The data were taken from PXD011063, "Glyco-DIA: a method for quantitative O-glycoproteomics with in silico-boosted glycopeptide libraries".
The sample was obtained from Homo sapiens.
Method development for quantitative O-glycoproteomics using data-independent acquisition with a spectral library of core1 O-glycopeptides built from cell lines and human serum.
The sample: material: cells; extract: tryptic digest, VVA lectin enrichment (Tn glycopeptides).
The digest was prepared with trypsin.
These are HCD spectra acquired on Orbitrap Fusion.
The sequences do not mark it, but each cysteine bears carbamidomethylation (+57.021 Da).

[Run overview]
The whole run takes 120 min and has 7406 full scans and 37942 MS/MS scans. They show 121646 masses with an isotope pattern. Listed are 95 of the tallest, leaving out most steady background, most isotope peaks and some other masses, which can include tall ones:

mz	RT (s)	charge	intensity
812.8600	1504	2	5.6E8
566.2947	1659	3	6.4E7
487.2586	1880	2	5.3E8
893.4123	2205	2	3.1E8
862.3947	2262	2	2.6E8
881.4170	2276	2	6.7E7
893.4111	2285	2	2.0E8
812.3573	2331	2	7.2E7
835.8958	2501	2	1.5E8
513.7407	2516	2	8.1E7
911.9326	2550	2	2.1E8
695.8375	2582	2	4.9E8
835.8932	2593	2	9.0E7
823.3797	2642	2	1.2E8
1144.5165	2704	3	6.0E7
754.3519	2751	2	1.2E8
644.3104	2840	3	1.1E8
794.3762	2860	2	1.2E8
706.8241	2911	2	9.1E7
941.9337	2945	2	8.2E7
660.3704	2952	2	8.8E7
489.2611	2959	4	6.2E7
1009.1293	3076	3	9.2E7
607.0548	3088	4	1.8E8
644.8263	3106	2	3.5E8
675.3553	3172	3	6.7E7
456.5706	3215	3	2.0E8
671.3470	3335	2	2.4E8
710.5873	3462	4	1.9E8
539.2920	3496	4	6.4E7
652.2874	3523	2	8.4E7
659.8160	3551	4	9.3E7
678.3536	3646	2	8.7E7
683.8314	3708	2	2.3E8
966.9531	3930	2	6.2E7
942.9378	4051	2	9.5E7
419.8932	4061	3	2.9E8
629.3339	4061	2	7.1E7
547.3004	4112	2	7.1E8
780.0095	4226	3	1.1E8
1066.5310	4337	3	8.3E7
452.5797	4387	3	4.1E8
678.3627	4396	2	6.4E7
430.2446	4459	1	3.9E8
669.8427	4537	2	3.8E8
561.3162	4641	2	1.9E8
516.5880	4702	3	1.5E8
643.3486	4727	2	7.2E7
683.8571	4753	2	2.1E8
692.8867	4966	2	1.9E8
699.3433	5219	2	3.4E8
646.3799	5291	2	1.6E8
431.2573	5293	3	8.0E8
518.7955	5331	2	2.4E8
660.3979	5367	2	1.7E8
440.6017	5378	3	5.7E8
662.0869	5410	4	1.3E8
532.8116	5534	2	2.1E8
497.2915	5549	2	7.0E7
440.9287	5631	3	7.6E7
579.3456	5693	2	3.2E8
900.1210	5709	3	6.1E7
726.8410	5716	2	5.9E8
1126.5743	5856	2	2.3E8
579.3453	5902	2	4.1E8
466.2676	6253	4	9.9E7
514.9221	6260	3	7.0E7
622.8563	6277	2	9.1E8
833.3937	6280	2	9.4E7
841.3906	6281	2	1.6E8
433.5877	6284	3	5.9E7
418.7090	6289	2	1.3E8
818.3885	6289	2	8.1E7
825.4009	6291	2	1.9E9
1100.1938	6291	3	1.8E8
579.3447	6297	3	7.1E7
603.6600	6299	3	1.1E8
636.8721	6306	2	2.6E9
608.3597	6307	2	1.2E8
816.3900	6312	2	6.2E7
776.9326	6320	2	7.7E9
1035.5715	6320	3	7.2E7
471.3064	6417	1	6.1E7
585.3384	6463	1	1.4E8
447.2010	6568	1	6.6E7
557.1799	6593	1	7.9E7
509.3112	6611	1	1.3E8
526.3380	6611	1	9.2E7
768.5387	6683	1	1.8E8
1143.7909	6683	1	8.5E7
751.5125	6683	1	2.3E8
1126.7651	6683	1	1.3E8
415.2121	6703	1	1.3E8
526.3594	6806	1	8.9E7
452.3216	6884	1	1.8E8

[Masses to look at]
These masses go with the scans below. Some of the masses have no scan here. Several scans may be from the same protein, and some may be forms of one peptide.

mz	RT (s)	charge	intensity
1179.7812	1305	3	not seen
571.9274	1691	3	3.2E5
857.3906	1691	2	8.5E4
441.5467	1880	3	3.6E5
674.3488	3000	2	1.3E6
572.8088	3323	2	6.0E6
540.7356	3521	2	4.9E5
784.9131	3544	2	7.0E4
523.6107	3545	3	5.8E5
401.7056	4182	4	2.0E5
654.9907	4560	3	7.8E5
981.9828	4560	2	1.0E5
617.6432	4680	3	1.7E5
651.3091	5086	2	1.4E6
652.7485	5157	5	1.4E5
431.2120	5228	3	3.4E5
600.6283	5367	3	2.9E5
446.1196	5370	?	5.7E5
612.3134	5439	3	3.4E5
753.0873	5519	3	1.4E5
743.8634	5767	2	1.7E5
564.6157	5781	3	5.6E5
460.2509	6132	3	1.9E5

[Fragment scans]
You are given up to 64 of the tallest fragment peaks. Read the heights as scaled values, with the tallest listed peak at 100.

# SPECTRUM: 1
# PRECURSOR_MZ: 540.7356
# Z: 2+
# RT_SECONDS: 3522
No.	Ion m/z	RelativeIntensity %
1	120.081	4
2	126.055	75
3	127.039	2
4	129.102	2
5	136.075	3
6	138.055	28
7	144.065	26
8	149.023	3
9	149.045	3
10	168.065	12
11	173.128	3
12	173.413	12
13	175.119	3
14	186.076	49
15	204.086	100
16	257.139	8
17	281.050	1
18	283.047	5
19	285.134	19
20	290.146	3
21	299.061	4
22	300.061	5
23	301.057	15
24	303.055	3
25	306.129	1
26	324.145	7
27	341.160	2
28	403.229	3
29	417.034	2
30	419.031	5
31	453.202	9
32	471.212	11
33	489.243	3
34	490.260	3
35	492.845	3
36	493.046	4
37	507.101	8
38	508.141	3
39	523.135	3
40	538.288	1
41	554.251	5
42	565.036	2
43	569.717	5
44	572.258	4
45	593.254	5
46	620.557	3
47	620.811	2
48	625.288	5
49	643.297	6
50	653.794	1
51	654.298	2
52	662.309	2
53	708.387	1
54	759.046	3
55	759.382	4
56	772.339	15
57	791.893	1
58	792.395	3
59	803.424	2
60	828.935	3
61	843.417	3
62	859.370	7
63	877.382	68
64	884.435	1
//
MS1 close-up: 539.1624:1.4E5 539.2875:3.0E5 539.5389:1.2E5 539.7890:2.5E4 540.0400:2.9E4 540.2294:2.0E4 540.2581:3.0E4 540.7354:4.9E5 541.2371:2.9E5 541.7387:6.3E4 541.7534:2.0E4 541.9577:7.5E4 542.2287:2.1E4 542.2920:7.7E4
Ions assigned: y3 306.129; y5 593.254; b2 285.134; b3 471.212; b4 572.258; b5 643.297; b6 772.339; b3-H2O 453.202; b4-H2O 554.251; b5-H2O 625.288; a2 257.139; oxonium HexNAc fragment 138.055; oxonium HexNAc fragment 144.065; oxonium HexNAc-2H2O 168.065; oxonium HexNAc-H2O 186.076; oxonium HexNAc 204.086; Y0 877.382; immonium F 120.081
Sequences that fit:
1. HFWTAES with O-linked sugar of composition HexNAc1 (+203.079 Da) (unlocalised) (probable)

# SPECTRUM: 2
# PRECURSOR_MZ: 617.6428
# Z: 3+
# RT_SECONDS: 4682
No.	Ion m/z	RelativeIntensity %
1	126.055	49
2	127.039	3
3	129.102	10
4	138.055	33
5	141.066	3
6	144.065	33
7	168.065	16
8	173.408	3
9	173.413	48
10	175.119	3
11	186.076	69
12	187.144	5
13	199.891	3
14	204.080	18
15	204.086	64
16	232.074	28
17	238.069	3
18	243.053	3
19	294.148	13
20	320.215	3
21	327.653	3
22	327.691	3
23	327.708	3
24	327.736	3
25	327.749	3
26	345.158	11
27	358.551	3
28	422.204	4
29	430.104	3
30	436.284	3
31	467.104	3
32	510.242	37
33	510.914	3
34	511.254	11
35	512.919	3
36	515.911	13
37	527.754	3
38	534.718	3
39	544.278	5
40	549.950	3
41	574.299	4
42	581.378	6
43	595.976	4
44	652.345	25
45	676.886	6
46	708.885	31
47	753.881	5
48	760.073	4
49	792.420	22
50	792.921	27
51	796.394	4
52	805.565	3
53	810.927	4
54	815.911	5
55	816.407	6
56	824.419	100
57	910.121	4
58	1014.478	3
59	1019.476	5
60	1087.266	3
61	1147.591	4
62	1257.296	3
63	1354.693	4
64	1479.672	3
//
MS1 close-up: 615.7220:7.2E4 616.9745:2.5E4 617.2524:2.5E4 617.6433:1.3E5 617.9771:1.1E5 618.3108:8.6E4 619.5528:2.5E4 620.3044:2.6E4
Ions assigned: y2 294.148; y3 422.204; y9 1147.591; y9^2 574.299; y11^2 652.345; y12^2 708.885; b2 232.074; b3 345.158; b9 1014.478; b12 1354.693; y1-H2O 129.102; y12-CH4SO^2 676.886; a2 204.080; oxonium HexNAc fragment 138.055; oxonium HexNAc fragment 144.065; oxonium HexNAc-2H2O 168.065; oxonium HexNAc-H2O 186.076; oxonium HexNAc 204.086; Y0^3 549.950; Y0^2 824.419
Sequences that fit:
1. CAIGVT[Glycan:O-HexNAc1]HFQLVQM[Oxidation]K (probable)

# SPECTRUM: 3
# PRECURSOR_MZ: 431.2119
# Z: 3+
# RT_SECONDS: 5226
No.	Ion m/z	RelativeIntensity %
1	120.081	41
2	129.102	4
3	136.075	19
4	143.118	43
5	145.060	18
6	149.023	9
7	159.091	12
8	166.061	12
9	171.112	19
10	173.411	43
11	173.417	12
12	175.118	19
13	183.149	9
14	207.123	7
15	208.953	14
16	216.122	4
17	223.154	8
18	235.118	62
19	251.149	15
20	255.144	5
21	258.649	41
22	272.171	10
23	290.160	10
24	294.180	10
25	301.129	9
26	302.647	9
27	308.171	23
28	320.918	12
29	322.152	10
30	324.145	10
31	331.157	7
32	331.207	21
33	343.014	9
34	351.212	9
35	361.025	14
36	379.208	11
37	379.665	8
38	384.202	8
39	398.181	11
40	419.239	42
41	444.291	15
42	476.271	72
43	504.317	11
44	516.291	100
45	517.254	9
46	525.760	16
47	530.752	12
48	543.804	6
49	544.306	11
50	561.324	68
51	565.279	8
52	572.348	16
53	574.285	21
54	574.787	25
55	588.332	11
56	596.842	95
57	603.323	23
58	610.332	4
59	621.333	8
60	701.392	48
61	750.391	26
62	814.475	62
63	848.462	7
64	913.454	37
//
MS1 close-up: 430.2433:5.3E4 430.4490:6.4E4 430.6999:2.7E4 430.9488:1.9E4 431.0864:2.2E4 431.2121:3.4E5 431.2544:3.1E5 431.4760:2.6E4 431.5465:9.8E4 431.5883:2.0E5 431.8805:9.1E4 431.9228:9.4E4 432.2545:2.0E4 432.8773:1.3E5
Ions assigned: y2 272.171; y3 419.239; y4 516.291; y4^2 258.649; y5 603.323; y6 750.391; y7 913.454; y8^2 525.760; y9^2 574.285; b2 145.060; y2-NH3 255.144; y9-H2O^2 565.279; b7-H2O^2 379.665; internal-SPH 322.152; internal-PHY 398.181; immonium F 120.081; immonium Y 136.075; y9^2 M+1 574.787
Sequences that fit:
1. GSPHYFSPFRP (secure)

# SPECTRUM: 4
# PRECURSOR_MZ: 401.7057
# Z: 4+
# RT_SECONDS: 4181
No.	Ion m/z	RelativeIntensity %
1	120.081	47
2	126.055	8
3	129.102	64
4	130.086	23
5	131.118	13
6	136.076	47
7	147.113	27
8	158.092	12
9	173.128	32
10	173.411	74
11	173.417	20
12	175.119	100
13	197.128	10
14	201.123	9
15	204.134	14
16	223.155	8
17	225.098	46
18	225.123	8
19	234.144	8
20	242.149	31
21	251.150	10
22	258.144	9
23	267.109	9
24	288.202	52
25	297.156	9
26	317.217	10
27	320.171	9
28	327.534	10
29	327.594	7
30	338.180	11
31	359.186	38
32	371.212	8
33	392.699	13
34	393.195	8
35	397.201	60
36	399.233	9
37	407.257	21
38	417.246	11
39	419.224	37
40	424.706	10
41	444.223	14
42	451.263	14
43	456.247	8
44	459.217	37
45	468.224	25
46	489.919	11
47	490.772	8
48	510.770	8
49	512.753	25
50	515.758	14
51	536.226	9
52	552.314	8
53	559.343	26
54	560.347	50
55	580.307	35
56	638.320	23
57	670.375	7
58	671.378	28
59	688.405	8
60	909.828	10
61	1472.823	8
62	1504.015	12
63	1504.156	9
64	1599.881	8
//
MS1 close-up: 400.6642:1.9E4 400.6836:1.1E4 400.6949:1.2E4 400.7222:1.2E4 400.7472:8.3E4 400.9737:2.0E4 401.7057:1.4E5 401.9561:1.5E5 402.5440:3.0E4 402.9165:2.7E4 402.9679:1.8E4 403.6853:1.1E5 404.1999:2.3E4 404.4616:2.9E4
Ions assigned: y1 147.113; y4 419.224; y8^2 444.223; y9^2 512.753; b2 225.098; b3 338.180; b4 451.263; b5 580.307; b6^2 359.186; b7^2 424.706; b8^2 468.224; y1-H2O 129.102; y1-NH3 130.086; y2-NH3 258.144; b3-H2O 320.171; b8-H2O^2 459.217; b9-H2O^2 515.758; a5 552.314; p-H2O^4 397.201
Sequences that fit:
1. HSLLEHMSLHSGQK (secure)

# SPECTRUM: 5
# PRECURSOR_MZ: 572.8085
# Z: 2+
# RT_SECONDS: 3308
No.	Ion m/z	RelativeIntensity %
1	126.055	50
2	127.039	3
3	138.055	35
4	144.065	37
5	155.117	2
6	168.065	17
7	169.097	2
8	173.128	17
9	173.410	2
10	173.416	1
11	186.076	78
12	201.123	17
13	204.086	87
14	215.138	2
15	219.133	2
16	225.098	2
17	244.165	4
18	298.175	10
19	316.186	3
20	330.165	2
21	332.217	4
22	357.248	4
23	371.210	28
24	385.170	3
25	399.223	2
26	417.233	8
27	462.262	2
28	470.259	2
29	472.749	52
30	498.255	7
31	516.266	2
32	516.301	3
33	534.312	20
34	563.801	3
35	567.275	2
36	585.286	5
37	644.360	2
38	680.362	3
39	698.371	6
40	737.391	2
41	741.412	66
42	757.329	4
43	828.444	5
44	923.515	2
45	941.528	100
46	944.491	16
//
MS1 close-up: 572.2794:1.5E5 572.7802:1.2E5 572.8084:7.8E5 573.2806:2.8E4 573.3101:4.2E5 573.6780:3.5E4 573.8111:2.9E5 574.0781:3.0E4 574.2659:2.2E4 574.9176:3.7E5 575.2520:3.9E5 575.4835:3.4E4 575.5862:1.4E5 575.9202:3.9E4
Ions assigned: y2 244.165; y3 357.248; y6 644.360; y7 741.412; y7^2 371.210; y8 828.444; b2 201.123; b3 298.175; b6 585.286; b7 698.371; b6-H2O 567.275; b7-H2O 680.362; a2 173.128; oxonium HexNAc fragment 138.055; oxonium HexNAc fragment 144.065; oxonium HexNAc-2H2O 168.065; oxonium HexNAc-H2O 186.076; oxonium HexNAc 204.086; Y0 941.528; internal-PA 169.097; internal-SEL 330.165; internal-PASE 385.170; internal-PASEL 498.255
Sequences that fit:
1. LSPASELPK with O-linked sugar of composition HexNAc1 (+203.079 Da); the site is not settled (probable)

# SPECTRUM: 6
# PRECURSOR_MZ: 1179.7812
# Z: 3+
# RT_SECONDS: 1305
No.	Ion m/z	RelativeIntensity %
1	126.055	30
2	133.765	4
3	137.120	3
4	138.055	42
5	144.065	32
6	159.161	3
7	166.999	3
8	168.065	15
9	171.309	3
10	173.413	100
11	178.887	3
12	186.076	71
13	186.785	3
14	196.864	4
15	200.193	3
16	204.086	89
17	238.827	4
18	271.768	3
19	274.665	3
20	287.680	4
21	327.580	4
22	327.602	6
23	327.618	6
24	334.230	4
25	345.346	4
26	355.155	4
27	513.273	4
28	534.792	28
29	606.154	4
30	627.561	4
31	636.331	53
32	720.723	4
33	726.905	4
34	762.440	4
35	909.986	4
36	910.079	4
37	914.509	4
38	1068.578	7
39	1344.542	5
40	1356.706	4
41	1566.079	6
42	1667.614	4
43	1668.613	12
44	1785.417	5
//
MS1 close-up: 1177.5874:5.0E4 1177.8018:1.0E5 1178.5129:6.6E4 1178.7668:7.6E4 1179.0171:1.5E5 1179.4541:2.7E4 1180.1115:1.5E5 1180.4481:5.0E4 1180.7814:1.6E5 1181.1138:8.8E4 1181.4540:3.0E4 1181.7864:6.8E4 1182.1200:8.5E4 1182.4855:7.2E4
Ions assigned: none made
Sequences that fit: not identified

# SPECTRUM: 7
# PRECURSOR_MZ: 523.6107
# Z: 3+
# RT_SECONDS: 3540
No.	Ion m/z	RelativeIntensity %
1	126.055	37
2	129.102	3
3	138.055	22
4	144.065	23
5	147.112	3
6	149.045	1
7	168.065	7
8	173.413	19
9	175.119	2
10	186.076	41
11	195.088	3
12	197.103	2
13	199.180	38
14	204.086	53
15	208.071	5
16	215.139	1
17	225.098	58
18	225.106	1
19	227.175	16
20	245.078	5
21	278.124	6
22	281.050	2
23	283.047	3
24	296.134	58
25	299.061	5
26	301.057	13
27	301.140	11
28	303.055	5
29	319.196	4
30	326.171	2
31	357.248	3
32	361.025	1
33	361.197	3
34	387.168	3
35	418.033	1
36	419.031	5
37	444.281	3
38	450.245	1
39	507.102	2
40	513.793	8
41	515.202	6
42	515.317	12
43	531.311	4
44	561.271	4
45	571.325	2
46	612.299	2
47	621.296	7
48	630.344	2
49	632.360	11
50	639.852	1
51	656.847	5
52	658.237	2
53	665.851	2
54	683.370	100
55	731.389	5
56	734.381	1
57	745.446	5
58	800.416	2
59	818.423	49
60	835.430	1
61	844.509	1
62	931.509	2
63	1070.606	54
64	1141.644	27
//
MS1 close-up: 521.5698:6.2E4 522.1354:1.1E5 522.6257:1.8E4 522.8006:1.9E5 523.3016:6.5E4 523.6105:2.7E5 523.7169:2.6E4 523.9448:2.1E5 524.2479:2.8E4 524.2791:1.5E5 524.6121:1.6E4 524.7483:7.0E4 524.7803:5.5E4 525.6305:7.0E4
Ions assigned: y1 147.112; y3 357.248; y4 444.281; y5 531.311; y6 632.360; y7 745.446; y8 844.509; y10 1070.606; y11 1141.644; y11^2 571.325; y12^2 639.852; b2 225.098; b3 296.134; b6 621.296; b7 734.381; b8 835.430; y1-H2O 129.102; b3-H2O 278.124; a2 197.103; oxonium HexNAc fragment 138.055; oxonium HexNAc fragment 144.065; oxonium HexNAc-2H2O 168.065; oxonium HexNAc-H2O 186.076; oxonium HexNAc 204.086; Y0^2 683.370; internal-IT 215.139; internal-PEV 326.171
Sequences that fit:
1. SHAPEVITSSPLK and O-linked sugar of composition HexNAc1 (+203.079 Da), position not fixed by the fragments (probable)

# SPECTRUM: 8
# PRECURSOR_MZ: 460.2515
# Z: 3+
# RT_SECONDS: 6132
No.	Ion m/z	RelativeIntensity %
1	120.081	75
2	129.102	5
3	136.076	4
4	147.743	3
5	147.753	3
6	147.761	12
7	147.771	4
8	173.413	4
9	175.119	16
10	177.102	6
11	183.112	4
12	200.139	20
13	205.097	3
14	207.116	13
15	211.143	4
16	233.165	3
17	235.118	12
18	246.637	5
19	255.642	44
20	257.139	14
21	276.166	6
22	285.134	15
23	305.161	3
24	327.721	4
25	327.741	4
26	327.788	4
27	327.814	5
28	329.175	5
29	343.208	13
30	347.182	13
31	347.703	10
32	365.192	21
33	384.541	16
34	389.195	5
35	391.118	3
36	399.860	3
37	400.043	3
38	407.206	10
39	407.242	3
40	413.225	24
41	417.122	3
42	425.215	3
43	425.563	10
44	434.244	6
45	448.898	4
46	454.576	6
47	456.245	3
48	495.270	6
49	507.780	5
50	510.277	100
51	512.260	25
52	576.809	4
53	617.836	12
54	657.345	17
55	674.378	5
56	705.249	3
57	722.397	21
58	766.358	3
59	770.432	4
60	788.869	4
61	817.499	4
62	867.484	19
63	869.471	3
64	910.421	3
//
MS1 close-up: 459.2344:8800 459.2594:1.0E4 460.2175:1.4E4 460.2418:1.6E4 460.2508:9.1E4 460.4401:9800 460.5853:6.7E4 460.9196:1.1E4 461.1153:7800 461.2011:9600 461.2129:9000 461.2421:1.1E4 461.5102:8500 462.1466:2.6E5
Ions assigned: y1 175.119; y2 276.166; y3 413.225; y3^2 207.116; y4 510.277; y4^2 255.642; y5 657.345; y5^2 329.175; y6 770.432; y7 867.484; y7^2 434.244; y8^2 507.780; y9^3 384.541; b3 365.192; b4 512.260; b5^2 305.161; b6 722.397; b7 869.471; y4-H2O^2 246.637; b3-H2O 347.182; a2 200.139; p-NH3^3 454.576; internal-PL 211.143; internal-PH 235.118; internal-HF-CO 257.139; internal-HF 285.134; internal-LHFP 495.270; immonium F 120.081
Sequences that fit:
1. NLHFPLFPHTR (secure)

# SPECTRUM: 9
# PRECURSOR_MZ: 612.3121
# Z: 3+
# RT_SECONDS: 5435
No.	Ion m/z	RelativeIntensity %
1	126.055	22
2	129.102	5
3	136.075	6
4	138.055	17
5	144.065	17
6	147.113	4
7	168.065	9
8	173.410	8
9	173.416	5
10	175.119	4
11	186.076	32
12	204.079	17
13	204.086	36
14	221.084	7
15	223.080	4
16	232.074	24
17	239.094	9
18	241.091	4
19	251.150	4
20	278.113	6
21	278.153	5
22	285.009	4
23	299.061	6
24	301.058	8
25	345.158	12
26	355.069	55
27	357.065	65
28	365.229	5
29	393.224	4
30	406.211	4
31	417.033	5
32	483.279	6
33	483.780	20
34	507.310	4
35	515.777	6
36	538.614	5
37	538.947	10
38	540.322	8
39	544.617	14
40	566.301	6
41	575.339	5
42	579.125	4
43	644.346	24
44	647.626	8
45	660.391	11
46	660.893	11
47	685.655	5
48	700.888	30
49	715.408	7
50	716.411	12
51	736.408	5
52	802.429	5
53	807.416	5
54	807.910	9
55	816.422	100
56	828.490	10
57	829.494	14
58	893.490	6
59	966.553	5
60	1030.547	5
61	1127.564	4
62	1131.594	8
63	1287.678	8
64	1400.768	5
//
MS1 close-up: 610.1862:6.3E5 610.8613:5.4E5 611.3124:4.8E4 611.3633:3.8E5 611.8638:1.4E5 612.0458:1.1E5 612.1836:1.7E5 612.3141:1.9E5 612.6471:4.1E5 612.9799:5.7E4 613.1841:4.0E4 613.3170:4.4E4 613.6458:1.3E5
Ions assigned: y1 147.113; y2 278.153; y3 406.211; y7 893.490; y8 1030.547; y8^2 515.777; y9 1131.594; y9^2 566.301; y11 1287.678; y11^2 644.346; y12 1400.768; y12^2 700.888; y13^2 736.408; b2 232.074; b3 345.158; b10 1127.564; y1-H2O 129.102; a2 204.079; oxonium HexNAc fragment 138.055; oxonium HexNAc fragment 144.065; oxonium HexNAc-2H2O 168.065; oxonium HexNAc-H2O 186.076; oxonium HexNAc 204.086; Y0^3 544.617; Y0^2 816.422
Sequences that fit:
1. CAIGVT[Glycan:O-HexNAc1]HFQLVQMK (probable)

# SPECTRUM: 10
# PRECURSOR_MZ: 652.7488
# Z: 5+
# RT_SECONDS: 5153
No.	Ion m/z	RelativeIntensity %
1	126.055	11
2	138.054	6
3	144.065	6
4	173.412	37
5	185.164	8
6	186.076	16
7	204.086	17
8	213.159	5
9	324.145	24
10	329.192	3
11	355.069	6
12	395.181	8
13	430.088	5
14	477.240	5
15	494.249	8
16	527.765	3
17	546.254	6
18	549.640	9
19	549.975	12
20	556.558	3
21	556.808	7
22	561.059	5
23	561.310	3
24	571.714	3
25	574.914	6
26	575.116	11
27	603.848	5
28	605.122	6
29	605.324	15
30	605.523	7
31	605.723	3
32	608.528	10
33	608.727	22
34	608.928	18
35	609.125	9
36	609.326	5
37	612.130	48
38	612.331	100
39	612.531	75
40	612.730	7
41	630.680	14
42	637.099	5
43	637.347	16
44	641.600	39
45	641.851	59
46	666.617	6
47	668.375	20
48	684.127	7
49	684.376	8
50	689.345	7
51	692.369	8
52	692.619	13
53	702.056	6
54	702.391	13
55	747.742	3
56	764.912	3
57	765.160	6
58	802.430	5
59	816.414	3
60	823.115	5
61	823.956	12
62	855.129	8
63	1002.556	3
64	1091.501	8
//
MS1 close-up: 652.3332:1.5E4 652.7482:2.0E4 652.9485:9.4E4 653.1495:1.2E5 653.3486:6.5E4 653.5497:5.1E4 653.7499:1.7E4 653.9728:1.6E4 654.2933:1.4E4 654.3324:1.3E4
Ions assigned: none made
Sequences that fit: unidentified

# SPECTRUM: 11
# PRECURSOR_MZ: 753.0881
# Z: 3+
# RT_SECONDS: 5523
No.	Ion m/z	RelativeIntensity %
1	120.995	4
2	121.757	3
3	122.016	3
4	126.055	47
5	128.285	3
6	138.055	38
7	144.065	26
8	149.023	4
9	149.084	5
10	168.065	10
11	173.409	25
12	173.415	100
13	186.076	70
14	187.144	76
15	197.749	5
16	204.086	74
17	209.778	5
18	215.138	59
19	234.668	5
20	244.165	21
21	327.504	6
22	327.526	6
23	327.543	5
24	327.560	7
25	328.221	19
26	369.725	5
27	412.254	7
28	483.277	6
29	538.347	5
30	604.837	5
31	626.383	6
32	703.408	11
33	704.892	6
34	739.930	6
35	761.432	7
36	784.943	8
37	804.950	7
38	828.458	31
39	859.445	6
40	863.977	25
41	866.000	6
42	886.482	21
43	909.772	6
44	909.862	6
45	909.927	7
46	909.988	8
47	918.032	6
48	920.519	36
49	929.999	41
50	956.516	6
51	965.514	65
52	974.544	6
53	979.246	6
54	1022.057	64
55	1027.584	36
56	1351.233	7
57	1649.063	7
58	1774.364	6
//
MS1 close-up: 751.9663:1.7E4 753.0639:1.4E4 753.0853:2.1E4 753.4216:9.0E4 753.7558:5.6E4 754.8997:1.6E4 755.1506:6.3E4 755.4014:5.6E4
Ions assigned: none made
Sequences that fit: no confident match

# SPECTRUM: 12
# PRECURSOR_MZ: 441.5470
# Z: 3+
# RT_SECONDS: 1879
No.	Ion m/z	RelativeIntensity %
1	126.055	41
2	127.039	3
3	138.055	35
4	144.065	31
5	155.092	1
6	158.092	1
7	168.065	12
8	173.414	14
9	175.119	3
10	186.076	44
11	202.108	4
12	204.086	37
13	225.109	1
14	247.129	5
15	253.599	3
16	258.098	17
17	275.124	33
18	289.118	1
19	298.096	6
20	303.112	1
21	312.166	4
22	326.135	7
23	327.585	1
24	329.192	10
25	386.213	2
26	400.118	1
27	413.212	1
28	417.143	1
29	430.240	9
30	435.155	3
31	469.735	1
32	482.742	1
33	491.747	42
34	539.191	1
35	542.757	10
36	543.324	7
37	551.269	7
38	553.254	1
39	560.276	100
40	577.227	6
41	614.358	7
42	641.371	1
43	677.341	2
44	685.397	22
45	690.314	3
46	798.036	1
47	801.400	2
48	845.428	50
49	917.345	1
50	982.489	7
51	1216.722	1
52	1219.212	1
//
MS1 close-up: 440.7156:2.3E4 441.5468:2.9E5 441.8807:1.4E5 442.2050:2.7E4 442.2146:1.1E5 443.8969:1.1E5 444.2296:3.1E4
Ions assigned: y1 175.119; y3 329.192; y4 430.240; y5 543.324; y6 614.358; y7 685.397; y8 845.428; y9 982.489; y9^2 491.747; b2 275.124; b3 435.155; b4^2 253.599; b5 577.227; b5^2 289.118; b6 690.314; y1-NH3 158.092; y3-NH3 312.166; y4-NH3 413.212; y9-H2O^2 482.742; b3-H2O 417.143; a2 247.129; oxonium HexNAc fragment 138.055; oxonium HexNAc fragment 144.065; oxonium HexNAc-2H2O 168.065; oxonium HexNAc-H2O 186.076; oxonium HexNAc 204.086; Y0^2 560.276; internal-HC 298.096; internal-CAA 303.112
Sequences that fit:
1. HHCAAIT[Glycan:O-HexNAc1]PGR (probable)

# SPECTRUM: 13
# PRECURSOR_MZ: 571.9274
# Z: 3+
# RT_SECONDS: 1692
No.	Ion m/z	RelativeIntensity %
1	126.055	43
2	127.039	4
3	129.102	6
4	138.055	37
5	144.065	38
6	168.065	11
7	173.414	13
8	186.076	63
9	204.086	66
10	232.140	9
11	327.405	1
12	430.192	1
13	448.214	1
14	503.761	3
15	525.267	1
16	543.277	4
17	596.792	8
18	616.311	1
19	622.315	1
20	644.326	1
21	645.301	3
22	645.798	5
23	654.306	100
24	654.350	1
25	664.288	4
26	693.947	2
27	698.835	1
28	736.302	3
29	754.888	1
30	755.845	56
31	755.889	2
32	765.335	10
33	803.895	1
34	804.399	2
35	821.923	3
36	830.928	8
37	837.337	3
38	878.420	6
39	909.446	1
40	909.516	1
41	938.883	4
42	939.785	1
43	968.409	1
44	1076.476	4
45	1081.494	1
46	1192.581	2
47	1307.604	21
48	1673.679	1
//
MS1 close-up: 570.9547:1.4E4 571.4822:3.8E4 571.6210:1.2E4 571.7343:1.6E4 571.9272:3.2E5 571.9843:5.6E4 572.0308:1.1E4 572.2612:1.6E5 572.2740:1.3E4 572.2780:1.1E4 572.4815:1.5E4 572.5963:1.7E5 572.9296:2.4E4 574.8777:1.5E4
Ions assigned: y2 232.140; y4 448.214; y6 664.288; y7 765.335; y8 878.420; y9^2 503.761; y11 1192.581; y11^2 596.792; b4 430.192; b5 543.277; b6 644.326; b10 1076.476; b5-H2O 525.267; oxonium HexNAc fragment 138.055; oxonium HexNAc fragment 144.065; oxonium HexNAc-2H2O 168.065; oxonium HexNAc-H2O 186.076; oxonium HexNAc 204.086; Y0^2 654.306; Y1^2 755.845; Y0 1307.604
Sequences that fit:
1. DGEKLTSETDGR plus O-linked sugar of composition HexNAc2 (+406.159 Da), site not determined (probable)

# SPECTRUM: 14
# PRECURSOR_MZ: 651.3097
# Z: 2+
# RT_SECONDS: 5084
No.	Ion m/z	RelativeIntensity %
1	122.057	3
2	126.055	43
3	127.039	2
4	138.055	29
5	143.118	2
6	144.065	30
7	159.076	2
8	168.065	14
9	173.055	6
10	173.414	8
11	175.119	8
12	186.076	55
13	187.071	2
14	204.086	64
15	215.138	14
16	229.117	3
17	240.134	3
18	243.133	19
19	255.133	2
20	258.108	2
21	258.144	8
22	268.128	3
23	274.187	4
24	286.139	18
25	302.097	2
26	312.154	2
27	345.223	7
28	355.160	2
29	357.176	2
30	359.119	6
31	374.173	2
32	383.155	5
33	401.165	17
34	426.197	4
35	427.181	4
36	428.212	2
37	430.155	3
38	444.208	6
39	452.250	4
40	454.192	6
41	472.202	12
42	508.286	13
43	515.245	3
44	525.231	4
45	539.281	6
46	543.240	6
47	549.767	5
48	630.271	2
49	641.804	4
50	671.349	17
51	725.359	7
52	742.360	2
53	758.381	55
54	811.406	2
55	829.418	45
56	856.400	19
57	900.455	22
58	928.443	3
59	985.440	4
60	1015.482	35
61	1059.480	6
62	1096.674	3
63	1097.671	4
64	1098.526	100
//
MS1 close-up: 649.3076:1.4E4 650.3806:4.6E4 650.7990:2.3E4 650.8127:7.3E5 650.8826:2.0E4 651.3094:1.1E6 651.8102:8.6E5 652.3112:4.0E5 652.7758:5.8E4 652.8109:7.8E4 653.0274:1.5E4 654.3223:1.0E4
Ions assigned: y4 452.250; y5 539.281; y6 725.359; y7 856.400; y8 985.440; b2 243.133; b3 374.173; a2 215.138; oxonium HexNAc fragment 138.055; oxonium HexNAc fragment 144.065; oxonium HexNAc-2H2O 168.065; oxonium HexNAc-H2O 186.076; oxonium HexNAc 204.086; Y0^2 549.767; Y0 1098.526
Sequences that fit:
1. IEMWS[Glycan:O-HexNAc1]YAAK (probable)

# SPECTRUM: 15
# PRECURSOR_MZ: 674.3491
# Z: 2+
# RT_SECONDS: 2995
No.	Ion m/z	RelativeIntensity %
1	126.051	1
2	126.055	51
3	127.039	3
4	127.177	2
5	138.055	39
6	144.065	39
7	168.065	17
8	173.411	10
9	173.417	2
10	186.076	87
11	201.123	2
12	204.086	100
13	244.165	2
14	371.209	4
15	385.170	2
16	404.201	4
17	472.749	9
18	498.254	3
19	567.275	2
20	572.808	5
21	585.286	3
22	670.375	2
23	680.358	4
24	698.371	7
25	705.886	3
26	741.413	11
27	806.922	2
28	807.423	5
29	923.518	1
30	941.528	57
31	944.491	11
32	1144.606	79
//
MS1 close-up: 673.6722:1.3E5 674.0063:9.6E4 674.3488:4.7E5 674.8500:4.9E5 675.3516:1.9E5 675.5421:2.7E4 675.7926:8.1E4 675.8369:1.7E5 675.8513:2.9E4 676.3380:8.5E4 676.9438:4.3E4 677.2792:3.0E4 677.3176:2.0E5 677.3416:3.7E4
Ions assigned: none made
Sequences that fit: none found

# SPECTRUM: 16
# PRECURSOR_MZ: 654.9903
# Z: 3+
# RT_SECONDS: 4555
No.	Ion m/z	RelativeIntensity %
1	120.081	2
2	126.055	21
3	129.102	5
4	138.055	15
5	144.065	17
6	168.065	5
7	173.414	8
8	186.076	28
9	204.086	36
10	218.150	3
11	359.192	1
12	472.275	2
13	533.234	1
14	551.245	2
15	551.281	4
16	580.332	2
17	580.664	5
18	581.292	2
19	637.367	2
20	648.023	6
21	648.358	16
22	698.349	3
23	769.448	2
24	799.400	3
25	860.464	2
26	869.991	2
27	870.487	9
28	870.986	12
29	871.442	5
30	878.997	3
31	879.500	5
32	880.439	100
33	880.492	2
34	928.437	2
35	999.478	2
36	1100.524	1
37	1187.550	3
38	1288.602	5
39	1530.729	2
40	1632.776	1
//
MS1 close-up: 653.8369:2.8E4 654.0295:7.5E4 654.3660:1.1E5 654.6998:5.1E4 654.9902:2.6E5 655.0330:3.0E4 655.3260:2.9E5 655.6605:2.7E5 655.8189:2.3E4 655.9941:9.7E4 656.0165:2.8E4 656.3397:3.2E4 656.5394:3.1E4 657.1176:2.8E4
Ions assigned: y2 218.150; y5 551.281; y6 698.349; y7 799.400; y8 928.437; y9 999.478; y10 1100.524; y11 1187.550; y12 1288.602; y14 1530.729; b3 359.192; b4 472.275; y1-H2O 129.102; oxonium HexNAc fragment 138.055; oxonium HexNAc fragment 144.065; oxonium HexNAc-2H2O 168.065; oxonium HexNAc-H2O 186.076; oxonium HexNAc 204.086; Y0^2 880.439; immonium F 120.081
Sequences that fit:
1. KTEITSTAETFGFEAK with O-linked sugar of composition HexNAc1 (+203.079 Da); the site is not settled (probable)

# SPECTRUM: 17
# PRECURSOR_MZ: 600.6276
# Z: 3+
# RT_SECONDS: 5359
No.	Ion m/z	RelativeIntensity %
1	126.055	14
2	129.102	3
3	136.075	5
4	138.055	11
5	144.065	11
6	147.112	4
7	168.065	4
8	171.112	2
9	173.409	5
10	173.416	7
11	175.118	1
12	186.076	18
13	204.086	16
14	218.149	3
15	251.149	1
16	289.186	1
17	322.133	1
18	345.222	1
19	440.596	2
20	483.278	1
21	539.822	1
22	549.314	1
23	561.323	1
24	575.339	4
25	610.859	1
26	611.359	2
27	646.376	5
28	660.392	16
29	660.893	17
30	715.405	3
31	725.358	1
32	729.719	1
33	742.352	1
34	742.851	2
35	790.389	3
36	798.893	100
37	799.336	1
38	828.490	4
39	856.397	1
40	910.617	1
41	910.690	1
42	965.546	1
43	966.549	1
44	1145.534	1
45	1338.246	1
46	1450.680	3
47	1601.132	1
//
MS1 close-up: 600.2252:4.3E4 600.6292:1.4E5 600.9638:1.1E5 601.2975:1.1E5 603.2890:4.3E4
Ions assigned: y1 147.112; y2 218.149; y3 289.186; y6 725.358; y7 856.397; y12^2 742.352; b9 1145.534; b12 1450.680; y1-H2O 129.102; oxonium HexNAc fragment 138.055; oxonium HexNAc fragment 144.065; oxonium HexNAc-2H2O 168.065; oxonium HexNAc-H2O 186.076; oxonium HexNAc 204.086; Y0^2 798.893; immonium Y 136.075; y12^2 M+1 742.851
Sequences that fit:
1. LNDRIEMWS[Glycan:O-HexNAc1]YAAK (probable)

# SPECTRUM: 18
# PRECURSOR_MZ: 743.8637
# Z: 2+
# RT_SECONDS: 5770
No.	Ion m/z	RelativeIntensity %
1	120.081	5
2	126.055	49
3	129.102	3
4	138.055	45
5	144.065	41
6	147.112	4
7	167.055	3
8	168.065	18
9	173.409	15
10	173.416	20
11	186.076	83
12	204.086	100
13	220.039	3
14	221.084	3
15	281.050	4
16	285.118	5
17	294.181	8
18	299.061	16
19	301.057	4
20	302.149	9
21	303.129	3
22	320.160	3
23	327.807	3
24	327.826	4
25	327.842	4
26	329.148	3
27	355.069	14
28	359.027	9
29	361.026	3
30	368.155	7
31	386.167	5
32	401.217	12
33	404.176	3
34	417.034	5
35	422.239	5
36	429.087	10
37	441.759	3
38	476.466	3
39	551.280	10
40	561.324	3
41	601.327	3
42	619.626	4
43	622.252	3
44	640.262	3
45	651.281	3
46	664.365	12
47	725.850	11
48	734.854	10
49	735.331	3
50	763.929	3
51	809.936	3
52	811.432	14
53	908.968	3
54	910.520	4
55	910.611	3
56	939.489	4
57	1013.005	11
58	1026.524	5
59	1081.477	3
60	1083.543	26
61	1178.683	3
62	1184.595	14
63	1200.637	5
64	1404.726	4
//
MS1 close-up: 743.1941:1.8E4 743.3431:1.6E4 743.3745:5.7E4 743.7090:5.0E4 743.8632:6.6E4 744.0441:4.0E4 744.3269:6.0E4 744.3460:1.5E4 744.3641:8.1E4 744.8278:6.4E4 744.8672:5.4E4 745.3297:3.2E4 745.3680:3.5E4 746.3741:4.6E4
Ions assigned: y1 147.112; y2 294.181; y3 422.239; y4 551.280; y5 664.365; y6 811.432; y7 939.489; y8 1026.524; y9 1083.543; y10 1184.595; b4 303.129; b5 404.176; y1-H2O 129.102; b4-H2O 285.118; b5-H2O 386.167; p-H2O^2 734.854; immonium F 120.081
Sequences that fit:
1. GGSTTGSQFLEQFK (secure)

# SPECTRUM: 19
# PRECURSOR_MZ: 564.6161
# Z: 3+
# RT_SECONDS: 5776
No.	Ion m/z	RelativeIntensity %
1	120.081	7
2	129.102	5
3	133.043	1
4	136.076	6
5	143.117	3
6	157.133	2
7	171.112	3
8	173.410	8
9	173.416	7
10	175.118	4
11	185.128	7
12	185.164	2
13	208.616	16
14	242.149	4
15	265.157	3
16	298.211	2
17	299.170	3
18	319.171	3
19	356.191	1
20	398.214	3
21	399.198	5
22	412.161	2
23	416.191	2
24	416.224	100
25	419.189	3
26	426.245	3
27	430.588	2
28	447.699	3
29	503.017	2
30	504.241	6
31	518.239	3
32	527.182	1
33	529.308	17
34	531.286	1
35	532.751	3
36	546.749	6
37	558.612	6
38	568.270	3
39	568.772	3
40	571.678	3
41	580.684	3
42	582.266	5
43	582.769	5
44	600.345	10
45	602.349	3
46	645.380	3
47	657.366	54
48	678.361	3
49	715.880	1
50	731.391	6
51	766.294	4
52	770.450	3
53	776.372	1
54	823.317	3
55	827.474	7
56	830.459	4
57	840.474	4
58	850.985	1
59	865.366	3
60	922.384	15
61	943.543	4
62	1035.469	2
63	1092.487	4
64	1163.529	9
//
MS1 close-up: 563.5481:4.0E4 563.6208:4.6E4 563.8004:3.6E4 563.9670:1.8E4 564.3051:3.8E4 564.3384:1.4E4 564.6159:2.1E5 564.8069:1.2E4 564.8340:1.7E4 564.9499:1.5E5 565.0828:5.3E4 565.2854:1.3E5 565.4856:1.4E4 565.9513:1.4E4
Ions assigned: y1 175.118; y3 319.171; y4 416.224; y4^2 208.616; y5 529.308; y5^2 265.157; y6 600.345; y7 657.366; y8 770.450; y9 827.474; b6 766.294; b7 865.366; b8 922.384; b9 1035.469; b9^2 518.239; b10 1092.487; b10^2 546.749; b11 1163.529; b11^2 582.266; y4-H2O 398.214; y4-NH3 399.198; p-H2O^3 558.612; internal-GL-CO 143.117; internal-AI-CO 157.133; internal-GL 171.112; internal-AI 185.128; internal-LGA 242.149; internal-GLGA 299.170; immonium F 120.081; immonium C(cam) 133.043; immonium Y 136.076; b11^2 M+1 582.769
Sequences that fit:
1. GYHTFCVGLGAIPSGR (secure)

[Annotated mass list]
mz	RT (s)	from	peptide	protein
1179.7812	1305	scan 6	no label	-
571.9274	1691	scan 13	DGEKLTSETDGR plus O-linked sugar of composition HexNAc2 (+406.159 Da), site not determined	B4GALNT4
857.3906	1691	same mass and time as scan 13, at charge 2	DGEKLTSETDGR and O-linked sugar of composition HexNAc2 (+406.159 Da), position not fixed by the fragments	B4GALNT4
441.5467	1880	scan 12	HHCAAIT[Glycan:O-HexNAc1]PGR	GLG1
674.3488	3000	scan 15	no label	-
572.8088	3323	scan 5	LSPASELPK with O-linked sugar of composition HexNAc1 (+203.079 Da); the site is not settled	CSPG5
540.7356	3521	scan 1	HFWTAES, carrying O-linked sugar of composition HexNAc1 (+203.079 Da) at an undetermined site	UBAP2L
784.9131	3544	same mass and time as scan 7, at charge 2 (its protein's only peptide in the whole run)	SHAPEVITSSPLK and O-linked sugar of composition HexNAc1 (+203.079 Da), position not fixed by the fragments	F10 (rests on one peptide)
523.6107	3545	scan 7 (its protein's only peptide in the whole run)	SHAPEVITSSPLK plus O-linked sugar of composition HexNAc1 (+203.079 Da), site not determined	F10 (rests on one peptide)
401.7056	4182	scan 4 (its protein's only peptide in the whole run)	HSLLEHMSLHSGQK	ZBTB24 (rests on one peptide)
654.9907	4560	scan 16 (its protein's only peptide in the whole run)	KTEITSTAETFGFEAK with O-linked sugar of composition HexNAc1 (+203.079 Da); the site is not settled	SLCO4C1 (rests on one peptide)
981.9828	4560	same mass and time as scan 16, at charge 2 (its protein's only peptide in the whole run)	KTEITSTAETFGFEAK and O-linked sugar of composition HexNAc1 (+203.079 Da), position not fixed by the fragments	SLCO4C1 (rests on one peptide)
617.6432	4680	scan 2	CAIGVT[Glycan:O-HexNAc1]HFQLVQM[Oxidation]K	GLG1
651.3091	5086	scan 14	IEMWS[Glycan:O-HexNAc1]YAAK	GLG1
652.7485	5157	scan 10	no label	-
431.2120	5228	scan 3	GSPHYFSPFRP	SRSF9
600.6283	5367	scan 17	LNDRIEMWS[Glycan:O-HexNAc1]YAAK	GLG1
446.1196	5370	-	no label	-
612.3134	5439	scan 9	CAIGVT[Glycan:O-HexNAc1]HFQLVQMK	GLG1
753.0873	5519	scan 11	no label	-
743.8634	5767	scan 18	GGSTTGSQFLEQFK	UBAP2L (or a close relative)
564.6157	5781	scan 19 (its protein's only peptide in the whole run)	GYHTFCVGLGAIPSGR	PHF10 (rests on one peptide)
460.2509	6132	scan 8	NLHFPLFPHTR	B4GALNT4

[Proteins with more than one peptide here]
- Scans 1 and 18: 2 peptides of Isoform 2 of Ubiquitin-associated protein 2-like (UBAP2L, Q14157-1). These scans cover residues 354-367 and 977-983 of its 983 residues. 1 of the peptides could also come from a close relative.
- Scans 2, 9, 12, 14 and 17: 4 peptides of Golgi apparatus protein 1 (GLG1, Q92896). These scans cover residues 734-747, 1077-1086 and 1112-1124 of its 1179 residues.
- Scans 8 and 13: 2 peptides of N-acetyl-beta-glucosaminyl-glycoprotein 4-beta-N-acetylgalactosaminyltransferase 1 (B4GALNT4, Q76KP1). These scans cover residues 51-62 and 140-150 of its 1039 residues.